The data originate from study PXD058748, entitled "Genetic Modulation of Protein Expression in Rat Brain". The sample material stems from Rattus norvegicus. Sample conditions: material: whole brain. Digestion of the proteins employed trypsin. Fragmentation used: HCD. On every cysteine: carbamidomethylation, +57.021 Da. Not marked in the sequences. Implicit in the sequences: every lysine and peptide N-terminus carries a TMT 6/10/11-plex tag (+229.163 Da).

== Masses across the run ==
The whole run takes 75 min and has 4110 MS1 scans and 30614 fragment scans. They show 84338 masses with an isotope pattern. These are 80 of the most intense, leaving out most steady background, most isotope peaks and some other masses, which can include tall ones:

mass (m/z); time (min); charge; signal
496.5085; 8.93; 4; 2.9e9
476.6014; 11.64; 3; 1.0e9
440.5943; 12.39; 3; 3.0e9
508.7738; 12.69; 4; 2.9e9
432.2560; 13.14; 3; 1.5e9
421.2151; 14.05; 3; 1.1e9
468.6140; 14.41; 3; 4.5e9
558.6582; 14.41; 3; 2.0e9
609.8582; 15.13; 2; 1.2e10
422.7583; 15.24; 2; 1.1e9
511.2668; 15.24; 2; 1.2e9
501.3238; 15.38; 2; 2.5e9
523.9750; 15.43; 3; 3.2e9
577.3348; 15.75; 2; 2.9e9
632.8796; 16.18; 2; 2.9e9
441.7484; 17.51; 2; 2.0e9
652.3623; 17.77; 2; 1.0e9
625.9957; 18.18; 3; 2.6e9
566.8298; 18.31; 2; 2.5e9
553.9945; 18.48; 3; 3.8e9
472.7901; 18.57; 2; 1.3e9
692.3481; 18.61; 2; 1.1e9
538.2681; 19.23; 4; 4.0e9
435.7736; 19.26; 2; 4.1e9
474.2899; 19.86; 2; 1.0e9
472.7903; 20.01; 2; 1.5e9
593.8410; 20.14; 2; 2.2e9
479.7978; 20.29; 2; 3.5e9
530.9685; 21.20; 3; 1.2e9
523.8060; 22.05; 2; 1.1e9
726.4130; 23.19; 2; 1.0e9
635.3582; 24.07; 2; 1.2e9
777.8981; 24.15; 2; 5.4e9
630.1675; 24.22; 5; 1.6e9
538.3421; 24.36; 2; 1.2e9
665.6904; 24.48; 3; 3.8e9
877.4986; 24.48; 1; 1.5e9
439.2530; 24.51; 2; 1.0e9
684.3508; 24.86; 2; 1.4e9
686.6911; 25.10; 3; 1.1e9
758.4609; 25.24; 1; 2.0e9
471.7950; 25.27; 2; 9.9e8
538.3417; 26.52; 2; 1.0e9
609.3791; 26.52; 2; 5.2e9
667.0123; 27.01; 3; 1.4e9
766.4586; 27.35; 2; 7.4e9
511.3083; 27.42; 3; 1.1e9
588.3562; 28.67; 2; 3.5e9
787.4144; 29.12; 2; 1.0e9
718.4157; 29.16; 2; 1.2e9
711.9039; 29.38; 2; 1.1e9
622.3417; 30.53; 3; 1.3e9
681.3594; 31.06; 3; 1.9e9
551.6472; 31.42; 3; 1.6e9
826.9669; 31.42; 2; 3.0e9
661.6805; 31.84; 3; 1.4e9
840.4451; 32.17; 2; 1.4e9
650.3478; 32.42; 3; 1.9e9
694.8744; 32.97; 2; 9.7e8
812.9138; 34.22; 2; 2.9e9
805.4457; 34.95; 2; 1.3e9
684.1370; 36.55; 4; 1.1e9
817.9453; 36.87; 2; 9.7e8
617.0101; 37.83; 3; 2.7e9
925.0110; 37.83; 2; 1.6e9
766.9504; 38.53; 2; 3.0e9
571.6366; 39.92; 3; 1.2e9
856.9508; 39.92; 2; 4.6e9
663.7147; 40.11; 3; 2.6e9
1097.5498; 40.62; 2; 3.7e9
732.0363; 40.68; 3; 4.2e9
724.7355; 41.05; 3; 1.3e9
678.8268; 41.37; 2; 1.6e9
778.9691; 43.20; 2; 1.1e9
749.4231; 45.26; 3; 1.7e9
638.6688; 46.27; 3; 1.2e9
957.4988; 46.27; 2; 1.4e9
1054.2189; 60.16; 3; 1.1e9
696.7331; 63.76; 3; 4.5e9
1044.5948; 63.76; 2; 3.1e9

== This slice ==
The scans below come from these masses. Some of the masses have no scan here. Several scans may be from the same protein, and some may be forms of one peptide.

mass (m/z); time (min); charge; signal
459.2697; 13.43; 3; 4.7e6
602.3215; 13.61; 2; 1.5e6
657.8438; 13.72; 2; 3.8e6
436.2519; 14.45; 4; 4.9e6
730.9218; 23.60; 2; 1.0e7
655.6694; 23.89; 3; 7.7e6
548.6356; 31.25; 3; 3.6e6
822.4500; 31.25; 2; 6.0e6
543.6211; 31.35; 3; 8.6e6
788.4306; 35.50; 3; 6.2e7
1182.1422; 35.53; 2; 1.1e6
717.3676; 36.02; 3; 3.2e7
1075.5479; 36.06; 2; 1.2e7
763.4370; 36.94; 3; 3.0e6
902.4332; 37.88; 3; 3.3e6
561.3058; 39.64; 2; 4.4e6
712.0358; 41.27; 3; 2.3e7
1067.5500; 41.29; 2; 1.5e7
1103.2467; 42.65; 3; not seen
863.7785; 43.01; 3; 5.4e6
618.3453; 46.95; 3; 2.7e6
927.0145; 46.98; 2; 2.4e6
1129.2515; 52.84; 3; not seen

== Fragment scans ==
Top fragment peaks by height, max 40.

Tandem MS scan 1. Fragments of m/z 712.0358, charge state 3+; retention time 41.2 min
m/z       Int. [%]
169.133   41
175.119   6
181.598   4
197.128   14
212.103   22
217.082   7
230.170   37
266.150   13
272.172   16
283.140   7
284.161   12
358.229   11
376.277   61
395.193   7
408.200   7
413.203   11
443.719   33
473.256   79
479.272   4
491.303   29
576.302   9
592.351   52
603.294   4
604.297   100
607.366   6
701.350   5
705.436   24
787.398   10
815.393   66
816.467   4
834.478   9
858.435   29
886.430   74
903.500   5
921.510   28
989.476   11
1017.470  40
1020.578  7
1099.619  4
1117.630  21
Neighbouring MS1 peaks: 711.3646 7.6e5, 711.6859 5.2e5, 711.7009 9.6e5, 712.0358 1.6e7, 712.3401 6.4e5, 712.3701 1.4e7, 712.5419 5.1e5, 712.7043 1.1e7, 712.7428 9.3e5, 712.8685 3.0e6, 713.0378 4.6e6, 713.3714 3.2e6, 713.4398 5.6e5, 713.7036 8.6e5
Peak labels:
  376.277 y1
  491.303 y2
  592.351 y3
  705.436 y4
  834.478 y5
  921.510 y6
  1020.578 y7
  1117.630 y8
  358.229 b1
  473.256 b2
  604.297 b3
  701.350 b4
  815.393 b5
  886.430 b6
  1017.470 b7
  816.467 y5-H2O
  903.500 y6-H2O
  1099.619 y8-H2O
  576.302 a3
  787.398 a5
  858.435 a6
  989.476 a7
  169.133 internal PV-CO
  197.128 internal PV
  212.103 internal PN
  217.082 internal SE
  266.150 internal PVS-H2O
  283.140 internal PNA
  284.161 internal PVS
  413.203 internal PVSE
  230.170 tag ion
Interpretation: QDMPNAMPVSELTDK
Est. probability: 0.99
Runners-up: -

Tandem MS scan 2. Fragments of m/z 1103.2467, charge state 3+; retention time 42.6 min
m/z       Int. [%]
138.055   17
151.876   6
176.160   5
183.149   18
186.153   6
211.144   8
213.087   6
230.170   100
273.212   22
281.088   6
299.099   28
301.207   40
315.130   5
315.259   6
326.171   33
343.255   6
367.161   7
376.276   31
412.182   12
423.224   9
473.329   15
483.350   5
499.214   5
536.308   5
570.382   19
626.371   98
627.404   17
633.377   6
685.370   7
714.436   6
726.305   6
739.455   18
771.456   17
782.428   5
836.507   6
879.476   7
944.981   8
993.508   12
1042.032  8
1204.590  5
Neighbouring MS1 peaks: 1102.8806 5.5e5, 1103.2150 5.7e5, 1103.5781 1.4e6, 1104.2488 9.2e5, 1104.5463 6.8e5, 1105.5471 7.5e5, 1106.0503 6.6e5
Peak labels:
  376.276 y1
  633.377 y3
  301.207 b1
  626.371 b4
  739.455 b5
  836.507 b6
  1204.590 y8-CH4SO
  273.212 a1
  483.350 a3
  326.171 internal PLD
  423.224 internal PIPD
  536.308 internal PLDIP
  685.370 internal PKDD
  782.428 internal PPKDD
  879.476 internal PPPKDD
  230.170 tag ion
Interpretation: APLDIPIPDPPPKDDEM[+15.9949]ETEQEK
Est. probability: 0.90
Runners-up: -

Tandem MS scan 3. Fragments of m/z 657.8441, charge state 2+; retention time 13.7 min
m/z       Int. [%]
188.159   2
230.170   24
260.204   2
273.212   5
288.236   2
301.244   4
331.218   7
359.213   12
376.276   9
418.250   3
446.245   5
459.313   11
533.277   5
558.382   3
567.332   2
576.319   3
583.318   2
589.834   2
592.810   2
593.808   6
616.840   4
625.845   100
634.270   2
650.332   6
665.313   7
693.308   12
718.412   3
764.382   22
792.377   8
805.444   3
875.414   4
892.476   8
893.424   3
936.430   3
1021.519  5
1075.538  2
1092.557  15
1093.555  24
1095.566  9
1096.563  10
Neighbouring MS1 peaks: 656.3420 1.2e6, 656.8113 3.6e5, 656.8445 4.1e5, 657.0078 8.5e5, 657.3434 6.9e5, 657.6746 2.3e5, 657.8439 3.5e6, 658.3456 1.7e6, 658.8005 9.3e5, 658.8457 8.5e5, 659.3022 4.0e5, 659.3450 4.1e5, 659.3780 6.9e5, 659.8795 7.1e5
Peak labels:
  376.276 y1
  359.213 b1
  446.245 b2
  533.277 b3
  693.308 b4
  792.377 b5
  459.313 y2-CH4SO
  558.382 y3-CH4SO
  718.412 y4-CH4SO
  805.444 y5-CH4SO
  892.476 y6-CH4SO
  875.414 b6-CH4SO
  331.218 a1
  418.250 a2
  665.313 a4
  764.382 a5
  625.845 parent-CH4SO^2
  230.170 tag ion
Interpretation: ESSCVM[+15.9949]K
Est. probability: 0.99
Runners-up: -

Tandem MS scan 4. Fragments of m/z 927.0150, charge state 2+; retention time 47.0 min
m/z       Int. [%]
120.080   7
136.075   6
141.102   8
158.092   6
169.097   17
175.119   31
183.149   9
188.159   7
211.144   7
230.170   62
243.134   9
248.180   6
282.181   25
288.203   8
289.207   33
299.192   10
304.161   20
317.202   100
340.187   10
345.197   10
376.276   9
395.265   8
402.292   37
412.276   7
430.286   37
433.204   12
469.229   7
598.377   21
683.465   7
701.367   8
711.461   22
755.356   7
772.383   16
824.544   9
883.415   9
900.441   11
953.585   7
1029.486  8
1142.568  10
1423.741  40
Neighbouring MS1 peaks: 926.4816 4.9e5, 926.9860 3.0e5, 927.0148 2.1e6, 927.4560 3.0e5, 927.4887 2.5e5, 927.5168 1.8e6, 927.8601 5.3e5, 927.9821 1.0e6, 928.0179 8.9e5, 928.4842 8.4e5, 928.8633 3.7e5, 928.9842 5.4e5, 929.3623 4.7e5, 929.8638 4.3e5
Peak labels:
  175.119 y1
  304.161 y2
  433.204 y3
  772.383 y6
  900.441 y7
  1029.486 y8
  1142.568 y9
  1423.741 y12
  317.202 b1
  430.286 b2
  598.377 b4
  711.461 b5
  824.544 b6
  953.585 b7
  158.092 y1-NH3
  755.356 y6-NH3
  883.415 y7-NH3
  412.276 b2-H2O
  289.207 a1
  402.292 a2
  683.465 a5
  141.102 internal PA-CO
  169.097 internal PA
  183.149 internal IP-CO
  211.144 internal IP
  243.134 internal IE
  282.181 internal IPA
  340.187 internal PLE
  395.265 internal IPAI
  469.229 internal PLEE
  230.170 tag ion
Interpretation: SIPAIIEQPLEEER
Est. probability: 0.99
Runners-up: -

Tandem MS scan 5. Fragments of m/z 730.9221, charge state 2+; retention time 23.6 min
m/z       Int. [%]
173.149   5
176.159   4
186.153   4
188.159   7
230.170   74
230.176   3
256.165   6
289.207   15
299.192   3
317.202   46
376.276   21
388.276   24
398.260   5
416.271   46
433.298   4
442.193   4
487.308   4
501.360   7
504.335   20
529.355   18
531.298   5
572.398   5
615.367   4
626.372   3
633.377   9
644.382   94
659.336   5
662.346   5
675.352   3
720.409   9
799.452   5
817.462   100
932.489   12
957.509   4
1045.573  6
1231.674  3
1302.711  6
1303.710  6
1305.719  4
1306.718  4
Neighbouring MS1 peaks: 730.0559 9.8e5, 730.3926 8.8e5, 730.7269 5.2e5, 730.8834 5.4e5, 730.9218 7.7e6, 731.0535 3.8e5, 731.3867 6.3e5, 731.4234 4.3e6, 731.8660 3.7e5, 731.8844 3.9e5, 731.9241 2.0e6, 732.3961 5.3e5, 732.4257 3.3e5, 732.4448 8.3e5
Peak labels:
  376.276 y1
  504.335 y2
  633.377 y3
  720.409 y4
  817.462 y5
  932.489 y6
  1045.573 y7
  317.202 b1
  416.271 b2
  529.355 b3
  644.382 b4
  957.509 b7
  487.308 y2-NH3
  615.367 y3-H2O
  799.452 y5-H2O
  398.260 b2-H2O
  626.372 b4-H2O
  289.207 a1
  388.276 a2
  501.360 a3
  442.193 internal PSEQ
  230.170 tag ion
Interpretation: SVIDPSEQK
Est. probability: 0.99
Runners-up: -

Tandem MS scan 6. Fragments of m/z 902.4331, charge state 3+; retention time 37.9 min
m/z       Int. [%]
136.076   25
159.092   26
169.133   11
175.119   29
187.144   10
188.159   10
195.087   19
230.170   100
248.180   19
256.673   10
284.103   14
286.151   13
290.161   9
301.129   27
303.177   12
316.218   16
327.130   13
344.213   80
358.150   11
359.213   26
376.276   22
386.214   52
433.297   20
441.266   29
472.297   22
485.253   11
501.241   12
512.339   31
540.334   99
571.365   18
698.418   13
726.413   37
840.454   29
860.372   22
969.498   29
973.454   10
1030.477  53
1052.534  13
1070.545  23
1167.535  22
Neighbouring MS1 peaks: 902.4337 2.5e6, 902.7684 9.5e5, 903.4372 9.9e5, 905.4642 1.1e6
Peak labels:
  175.119 y1
  303.177 y2
  344.213 b1
  441.266 b2
  540.334 b3
  726.413 b4
  840.454 b5
  969.498 b6
  1070.545 b7
  286.151 y2-NH3
  386.214 y3-CH4SO
  501.241 y4-CH4SO
  860.372 y7-CH4SO
  973.454 y8-CH4SO
  1030.477 y9-CH4SO
  1167.535 y10-CH4SO
  1052.534 b7-H2O
  316.218 a1
  512.339 a3
  698.418 a4
  195.087 internal HG
  301.129 internal WN
  358.150 internal YHG
  136.076 immonium Y
  159.092 immonium W
  230.170 tag ion
Interpretation: NPVWNETLQYHGITEEDM[+15.9949]QR
Est. probability: 0.90
Runners-up: -

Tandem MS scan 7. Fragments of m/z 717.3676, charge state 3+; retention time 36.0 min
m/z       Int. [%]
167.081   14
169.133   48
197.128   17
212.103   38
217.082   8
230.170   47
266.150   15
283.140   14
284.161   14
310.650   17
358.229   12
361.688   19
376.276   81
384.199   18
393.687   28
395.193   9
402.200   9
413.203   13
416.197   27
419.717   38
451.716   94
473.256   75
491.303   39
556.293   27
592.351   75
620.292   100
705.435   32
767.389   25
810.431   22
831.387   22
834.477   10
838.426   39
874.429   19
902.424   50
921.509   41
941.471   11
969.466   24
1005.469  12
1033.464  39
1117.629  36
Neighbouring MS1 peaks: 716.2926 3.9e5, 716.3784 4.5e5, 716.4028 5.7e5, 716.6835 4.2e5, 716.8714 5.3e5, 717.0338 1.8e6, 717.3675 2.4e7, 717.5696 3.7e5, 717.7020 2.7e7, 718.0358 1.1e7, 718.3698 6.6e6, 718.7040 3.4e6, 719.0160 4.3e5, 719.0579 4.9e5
Relative to scan 1, this peptide measures about 16.00 Da heavier. The peaks in common include that scan's b2, y1, y2, y3, y4, y5, y6 and y8. Shifted by that mass: that scan's b3 to 620.292, b5 to 831.387, b6 to 902.424, b7 to 1033.464.
Peak labels:
  376.276 y1
  491.303 y2
  592.351 y3
  705.435 y4
  834.477 y5
  921.509 y6
  1117.629 y8
  358.229 b1
  473.256 b2
  620.292 b3
  831.387 b5
  902.424 b6
  1033.464 b7
  556.293 b3-CH4SO
  767.389 b5-CH4SO
  838.426 b6-CH4SO
  969.466 b7-CH4SO
  874.429 a6
  1005.469 a7
  169.133 internal PV-CO
  197.128 internal PV
  212.103 internal PN
  217.082 internal SE
  266.150 internal PVS-H2O
  283.140 internal PNA
  284.161 internal PVS
  413.203 internal PVSE
  230.170 tag ion
Interpretation: QDM[+15.9949]PNAMPVSELTDK
Est. probability: 0.99
Runners-up: -

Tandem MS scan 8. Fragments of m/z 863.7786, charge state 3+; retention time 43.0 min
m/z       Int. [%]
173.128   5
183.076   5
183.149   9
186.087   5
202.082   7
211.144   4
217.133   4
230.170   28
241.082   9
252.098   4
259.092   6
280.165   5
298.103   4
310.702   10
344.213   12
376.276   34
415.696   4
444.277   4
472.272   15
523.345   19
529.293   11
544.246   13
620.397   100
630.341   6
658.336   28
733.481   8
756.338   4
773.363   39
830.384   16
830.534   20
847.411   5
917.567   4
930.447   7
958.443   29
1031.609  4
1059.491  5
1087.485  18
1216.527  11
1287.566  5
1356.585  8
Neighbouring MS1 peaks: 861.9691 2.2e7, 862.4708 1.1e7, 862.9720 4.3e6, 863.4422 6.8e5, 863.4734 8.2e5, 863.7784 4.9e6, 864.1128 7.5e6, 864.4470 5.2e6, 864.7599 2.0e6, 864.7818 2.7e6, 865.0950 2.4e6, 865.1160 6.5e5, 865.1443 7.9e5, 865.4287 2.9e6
Peak labels:
  376.276 y1
  523.345 y2
  620.397 y3
  310.702 y3^2
  733.481 y4
  830.534 y5
  917.567 y6
  1031.609 y7
  344.213 b1
  472.272 b2
  529.293 b3
  658.336 b4
  773.363 b5
  830.384 b6
  958.443 b7
  1087.485 b8
  1216.527 b9
  1287.566 b10
  756.338 b5-NH3
  1356.585 b11-H2O
  444.277 a2
  630.341 a4
  930.447 a7
  1059.491 a8
  183.149 internal PL-CO
  186.087 internal QG
  202.082 internal NS
  211.144 internal PL
  241.082 internal EE-H2O
  259.092 internal EE
  230.170 tag ion
Interpretation: NQGEDGQEEASLANSPLPFK
Est. probability: 0.99
Runners-up: -

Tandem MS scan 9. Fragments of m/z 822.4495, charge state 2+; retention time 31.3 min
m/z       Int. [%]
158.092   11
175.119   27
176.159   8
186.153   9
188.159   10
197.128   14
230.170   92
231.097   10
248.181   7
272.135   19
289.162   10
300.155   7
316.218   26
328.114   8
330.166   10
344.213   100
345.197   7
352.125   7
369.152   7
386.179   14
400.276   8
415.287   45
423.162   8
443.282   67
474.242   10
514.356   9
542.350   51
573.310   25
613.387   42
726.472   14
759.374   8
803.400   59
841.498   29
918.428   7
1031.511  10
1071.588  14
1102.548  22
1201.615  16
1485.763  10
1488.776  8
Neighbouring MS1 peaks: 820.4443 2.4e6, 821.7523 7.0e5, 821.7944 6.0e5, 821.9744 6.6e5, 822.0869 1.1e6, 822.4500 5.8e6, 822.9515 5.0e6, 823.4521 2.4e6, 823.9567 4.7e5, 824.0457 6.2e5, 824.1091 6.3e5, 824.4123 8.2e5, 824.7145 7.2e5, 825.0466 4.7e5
Peak labels:
  175.119 y1
  289.162 y2
  474.242 y4
  573.310 y5
  803.400 y7
  918.428 y8
  1031.511 y9
  1102.548 y10
  1201.615 y11
  344.213 b1
  443.282 b2
  542.350 b3
  613.387 b4
  726.472 b5
  841.498 b6
  1071.588 b8
  158.092 y1-NH3
  272.135 y2-NH3
  386.179 y3-NH3
  316.218 a1
  415.287 a2
  514.356 a3
  231.097 internal TE
  300.155 internal ALD
  330.166 internal LDT
  230.170 tag ion
Interpretation: NVVALDTEVANNR
Est. probability: 0.99
Runners-up: -

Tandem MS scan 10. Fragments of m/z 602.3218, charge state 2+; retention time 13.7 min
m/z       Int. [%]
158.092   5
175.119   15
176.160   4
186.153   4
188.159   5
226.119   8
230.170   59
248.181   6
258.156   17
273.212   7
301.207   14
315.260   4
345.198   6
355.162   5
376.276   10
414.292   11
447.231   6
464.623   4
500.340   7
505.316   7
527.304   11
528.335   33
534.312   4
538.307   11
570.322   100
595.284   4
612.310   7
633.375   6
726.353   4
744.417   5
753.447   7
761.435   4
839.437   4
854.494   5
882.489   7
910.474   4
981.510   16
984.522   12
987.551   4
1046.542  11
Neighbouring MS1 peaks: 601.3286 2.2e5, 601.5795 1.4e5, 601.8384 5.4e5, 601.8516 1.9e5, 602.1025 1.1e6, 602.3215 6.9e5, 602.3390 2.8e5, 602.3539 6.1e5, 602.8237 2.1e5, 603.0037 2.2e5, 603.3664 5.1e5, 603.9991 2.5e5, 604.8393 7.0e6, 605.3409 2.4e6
Peak labels:
  175.119 y1
  301.207 b1
  414.292 b2
  528.335 b3
  753.447 b5
  882.489 b6
  158.092 y1-NH3
  258.156 y2-CH4SO
  612.310 y5-CH4SO
  726.353 y6-CH4SO
  839.437 y7-CH4SO
  273.212 a1
  500.340 a3
  854.494 a6
  570.322 parent-CH4SO^2
  355.162 internal PQE
  230.170 tag ion
Interpretation: ALNPQEM[+15.9949]R
Est. probability: 0.99
Runners-up: -

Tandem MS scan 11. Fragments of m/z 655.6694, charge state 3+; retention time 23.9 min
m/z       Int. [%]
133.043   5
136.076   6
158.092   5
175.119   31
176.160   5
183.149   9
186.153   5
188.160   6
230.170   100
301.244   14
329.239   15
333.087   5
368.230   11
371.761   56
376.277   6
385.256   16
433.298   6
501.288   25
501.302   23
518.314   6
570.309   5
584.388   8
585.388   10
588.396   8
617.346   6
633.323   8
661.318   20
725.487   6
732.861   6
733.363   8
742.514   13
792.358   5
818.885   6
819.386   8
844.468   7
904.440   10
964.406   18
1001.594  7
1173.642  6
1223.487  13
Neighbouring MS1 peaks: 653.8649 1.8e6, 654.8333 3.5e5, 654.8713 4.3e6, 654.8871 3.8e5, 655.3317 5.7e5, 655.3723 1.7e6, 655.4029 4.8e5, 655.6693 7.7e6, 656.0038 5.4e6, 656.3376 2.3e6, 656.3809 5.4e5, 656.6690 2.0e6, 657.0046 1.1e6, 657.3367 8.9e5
Peak labels:
  175.119 y1
  385.256 y3
  742.514 y4
  371.761 y4^2
  1001.594 y7
  501.302 y7^2
  1173.642 y9
  732.861 y11^2
  818.885 y13^2
  329.239 b1
  501.288 b3
  661.318 b4
  792.358 b5
  964.406 b7
  1223.487 b10
  158.092 y1-NH3
  368.230 y3-NH3
  725.487 y4-NH3
  301.244 a1
  633.323 a4
  333.087 internal GDC
  617.346 internal SGDK
  133.043 immonium C(cam)
  230.170 tag ion
  733.363 y11^2 M+1
  819.386 y13^2 M+1
Interpretation: VGDCMGDSGDKPLR
Est. probability: 0.99
Runners-up: -

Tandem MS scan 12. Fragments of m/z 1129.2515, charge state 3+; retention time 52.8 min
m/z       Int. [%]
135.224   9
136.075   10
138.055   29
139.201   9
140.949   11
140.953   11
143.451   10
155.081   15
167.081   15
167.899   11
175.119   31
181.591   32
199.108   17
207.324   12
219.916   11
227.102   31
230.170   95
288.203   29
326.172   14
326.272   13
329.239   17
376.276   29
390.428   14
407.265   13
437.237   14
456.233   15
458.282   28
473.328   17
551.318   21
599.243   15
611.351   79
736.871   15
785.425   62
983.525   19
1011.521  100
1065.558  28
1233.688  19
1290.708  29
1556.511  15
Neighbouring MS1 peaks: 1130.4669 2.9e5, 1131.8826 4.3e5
Peak labels:
  175.119 y1
  288.203 y2
  611.351 y5
  1233.688 y11
  1290.708 y12
  329.239 b1
  458.282 b2
  785.425 b5
  1011.521 b7
  983.525 a7
  155.081 internal PG
  199.108 internal PT
  227.102 internal EP
  437.237 internal LEPP
  230.170 tag ion
Interpretation: VEPTEPEPGM[+15.9949]SGAEIVAGVGPVPSLEPPELR
Est. probability: 0.90
Runners-up: -

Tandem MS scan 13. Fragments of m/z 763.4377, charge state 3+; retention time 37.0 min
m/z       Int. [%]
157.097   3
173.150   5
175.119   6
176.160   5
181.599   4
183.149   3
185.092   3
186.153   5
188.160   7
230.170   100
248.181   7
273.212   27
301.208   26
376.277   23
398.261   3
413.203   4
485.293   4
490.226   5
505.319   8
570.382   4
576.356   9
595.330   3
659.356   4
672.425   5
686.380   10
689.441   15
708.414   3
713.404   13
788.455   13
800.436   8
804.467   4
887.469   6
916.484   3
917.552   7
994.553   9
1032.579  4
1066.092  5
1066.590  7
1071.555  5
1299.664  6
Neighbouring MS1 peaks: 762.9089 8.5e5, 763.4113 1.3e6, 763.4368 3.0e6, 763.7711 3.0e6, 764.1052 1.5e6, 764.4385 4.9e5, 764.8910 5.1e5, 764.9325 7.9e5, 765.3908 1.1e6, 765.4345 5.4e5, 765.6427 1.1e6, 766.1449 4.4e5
Peak labels:
  376.277 y1
  505.319 y2
  576.356 y3
  689.441 y4
  804.467 y5
  917.552 y6
  1032.579 y7
  788.455 y10^2
  994.553 y14^2
  301.208 b1
  398.261 b2
  485.293 b3
  713.404 b5
  686.380 b9^2
  800.436 b11^2
  273.212 a1
  157.097 internal PS-CO
  185.092 internal PS
  413.203 internal PSID
  659.356 internal DGKE
  230.170 tag ion
Interpretation: APSIDGKEDLDLAEK
Est. probability: 0.99
Runners-up: -

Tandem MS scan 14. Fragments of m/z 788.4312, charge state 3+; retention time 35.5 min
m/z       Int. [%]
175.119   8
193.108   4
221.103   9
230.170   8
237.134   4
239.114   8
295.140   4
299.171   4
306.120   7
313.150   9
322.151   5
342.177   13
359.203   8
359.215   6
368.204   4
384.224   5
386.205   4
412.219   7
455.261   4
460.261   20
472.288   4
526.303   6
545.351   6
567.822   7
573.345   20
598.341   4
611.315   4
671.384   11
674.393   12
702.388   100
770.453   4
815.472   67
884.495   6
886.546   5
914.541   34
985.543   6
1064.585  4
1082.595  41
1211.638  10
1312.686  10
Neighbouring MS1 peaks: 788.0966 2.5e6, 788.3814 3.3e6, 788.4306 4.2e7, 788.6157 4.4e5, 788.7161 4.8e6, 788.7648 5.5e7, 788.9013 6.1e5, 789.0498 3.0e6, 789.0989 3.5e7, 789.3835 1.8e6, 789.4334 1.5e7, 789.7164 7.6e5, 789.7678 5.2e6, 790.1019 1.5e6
Peak labels:
  175.119 y1
  359.203 y3
  472.288 y4
  671.384 y6
  770.453 y7
  884.495 y8
  985.543 y9
  1082.595 y10
  1211.638 y11
  1312.686 y12
  359.215 b1
  460.261 b2
  573.345 b3
  702.388 b4
  815.472 b5
  914.541 b6
  526.303 b7^2
  342.177 y3-NH3
  455.261 y4-NH3
  1064.585 y10-H2O
  567.822 b8-H2O^2
  545.351 a3
  674.393 a4
  886.546 a6
  221.103 internal HT-H2O
  237.134 internal VH
  239.114 internal HT
  295.140 internal PTN-H2O
  299.171 internal VAQ
  313.150 internal PTN
  386.205 internal TNVA
  412.219 internal PTNV
  611.315 internal PTNVAQ
  230.170 tag ion
Interpretation: ETIELVHTEPTNVAQLPSR
Est. probability: 0.99
Runners-up: -

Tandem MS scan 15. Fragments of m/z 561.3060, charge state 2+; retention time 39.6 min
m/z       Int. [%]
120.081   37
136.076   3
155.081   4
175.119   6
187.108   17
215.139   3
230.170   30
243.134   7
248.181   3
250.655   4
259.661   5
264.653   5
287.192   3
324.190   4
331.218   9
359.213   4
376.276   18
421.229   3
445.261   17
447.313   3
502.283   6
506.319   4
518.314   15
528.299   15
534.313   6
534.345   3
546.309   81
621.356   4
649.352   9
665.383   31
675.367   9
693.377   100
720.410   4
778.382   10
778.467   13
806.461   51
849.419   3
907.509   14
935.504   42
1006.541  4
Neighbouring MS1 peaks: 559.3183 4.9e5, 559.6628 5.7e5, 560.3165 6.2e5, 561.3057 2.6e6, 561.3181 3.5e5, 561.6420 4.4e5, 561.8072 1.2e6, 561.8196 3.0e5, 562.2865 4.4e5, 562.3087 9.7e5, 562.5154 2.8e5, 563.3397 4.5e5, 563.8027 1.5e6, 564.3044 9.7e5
Peak labels:
  187.108 y2
  331.218 b1
  445.261 b2
  546.309 b3
  693.377 b4
  806.461 b5
  935.504 b6
  1006.541 b7
  528.299 b3-H2O
  675.367 b4-H2O
  518.314 a3
  665.383 a4
  778.467 a5
  907.509 a6
  215.139 internal LE-CO
  243.134 internal LE
  120.081 immonium F
  230.170 tag ion
Interpretation: TNTFLEAP
Est. probability: 0.99
Runners-up: -

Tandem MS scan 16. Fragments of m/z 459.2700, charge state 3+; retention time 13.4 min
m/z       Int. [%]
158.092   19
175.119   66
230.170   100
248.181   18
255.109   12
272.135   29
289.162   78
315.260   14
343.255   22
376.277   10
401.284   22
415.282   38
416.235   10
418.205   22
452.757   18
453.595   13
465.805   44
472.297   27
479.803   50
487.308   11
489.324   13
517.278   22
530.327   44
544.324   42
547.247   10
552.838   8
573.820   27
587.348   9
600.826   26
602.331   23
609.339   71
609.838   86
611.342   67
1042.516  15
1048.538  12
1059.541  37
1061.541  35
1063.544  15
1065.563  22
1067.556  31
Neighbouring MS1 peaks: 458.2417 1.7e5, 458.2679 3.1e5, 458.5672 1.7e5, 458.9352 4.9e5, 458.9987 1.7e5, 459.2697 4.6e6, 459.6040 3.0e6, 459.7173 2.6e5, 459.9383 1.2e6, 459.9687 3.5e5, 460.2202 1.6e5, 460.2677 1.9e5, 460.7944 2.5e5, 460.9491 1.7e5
Peak labels:
  175.119 y1
  289.162 y2
  418.205 y3
  547.247 y4
  452.757 y5^2
  517.278 y6^2
  343.255 b1
  472.297 b2
  415.282 b3^2
  479.803 b4^2
  544.324 b5^2
  158.092 y1-NH3
  272.135 y2-NH3
  315.260 a1
  453.595 parent-NH3^3
  230.170 tag ion
Interpretation: LEKEENR
Est. probability: 0.99
Runners-up: -

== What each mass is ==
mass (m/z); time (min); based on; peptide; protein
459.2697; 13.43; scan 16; LEKEENR; Prkar1b
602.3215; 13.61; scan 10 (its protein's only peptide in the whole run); ALNPQEM[+15.9949]R; Kpna5 (rests on one peptide)
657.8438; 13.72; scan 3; ESSCVM[+15.9949]K; Cacna2d2
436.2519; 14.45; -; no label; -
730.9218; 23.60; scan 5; SVIDPSEQK; Anks1b
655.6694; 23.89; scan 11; VGDCMGDSGDKPLR; Slc20a1
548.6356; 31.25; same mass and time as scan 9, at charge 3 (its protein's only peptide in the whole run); NVVALDTEVANNR; Ldlr (rests on one peptide)
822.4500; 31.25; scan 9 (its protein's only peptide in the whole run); NVVALDTEVANNR; Ldlr (rests on one peptide)
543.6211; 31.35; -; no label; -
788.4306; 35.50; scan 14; ETIELVHTEPTNVAQLPSR; Twf2
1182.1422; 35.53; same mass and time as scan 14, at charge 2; ETIELVHTEPTNVAQLPSR; Twf2
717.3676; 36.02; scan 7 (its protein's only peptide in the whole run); QDM[+15.9949]PNAMPVSELTDK; Arf5 (rests on one peptide)
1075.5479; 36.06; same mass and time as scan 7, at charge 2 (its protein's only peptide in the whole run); QDM[+15.9949]PNAMPVSELTDK; Arf5 (rests on one peptide)
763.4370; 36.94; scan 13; APSIDGKEDLDLAEK; Brd8
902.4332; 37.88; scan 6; NPVWNETLQYHGITEEDM[+15.9949]QR; Rph3a
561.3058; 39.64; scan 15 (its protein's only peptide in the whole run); TNTFLEAP; Psme3ip1 (rests on one peptide)
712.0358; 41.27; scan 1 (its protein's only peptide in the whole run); QDMPNAMPVSELTDK; Arf5 (rests on one peptide)
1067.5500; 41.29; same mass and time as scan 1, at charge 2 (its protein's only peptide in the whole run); QDMPNAMPVSELTDK; Arf5 (rests on one peptide)
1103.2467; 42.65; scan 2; APLDIPIPDPPPKDDEM[+15.9949]ETEQEK; Psme2
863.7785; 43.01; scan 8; NQGEDGQEEASLANSPLPFK; Anks1b
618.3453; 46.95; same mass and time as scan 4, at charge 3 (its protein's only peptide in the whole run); SIPAIIEQPLEEER; Ift70b (rests on one peptide)
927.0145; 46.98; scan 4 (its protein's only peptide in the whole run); SIPAIIEQPLEEER; Ift70b (rests on one peptide)
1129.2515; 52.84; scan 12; VEPTEPEPGM[+15.9949]SGAEIVAGVGPVPSLEPPELR; Brd8

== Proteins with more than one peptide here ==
- Scans 5 and 8: 2 peptides of Ankyrin repeat and sterile alpha motif domain containing 1B (Anks1b, F1M2J2). These scans cover residues 631-650 and 1148-1156 of its 1184 residues.
- Scans 12 and 13: 2 peptides of Bromodomain containing 8 (Brd8, A0A8I6ATL0). These scans cover residues 458-472 and 583-613 of its 1206 residues.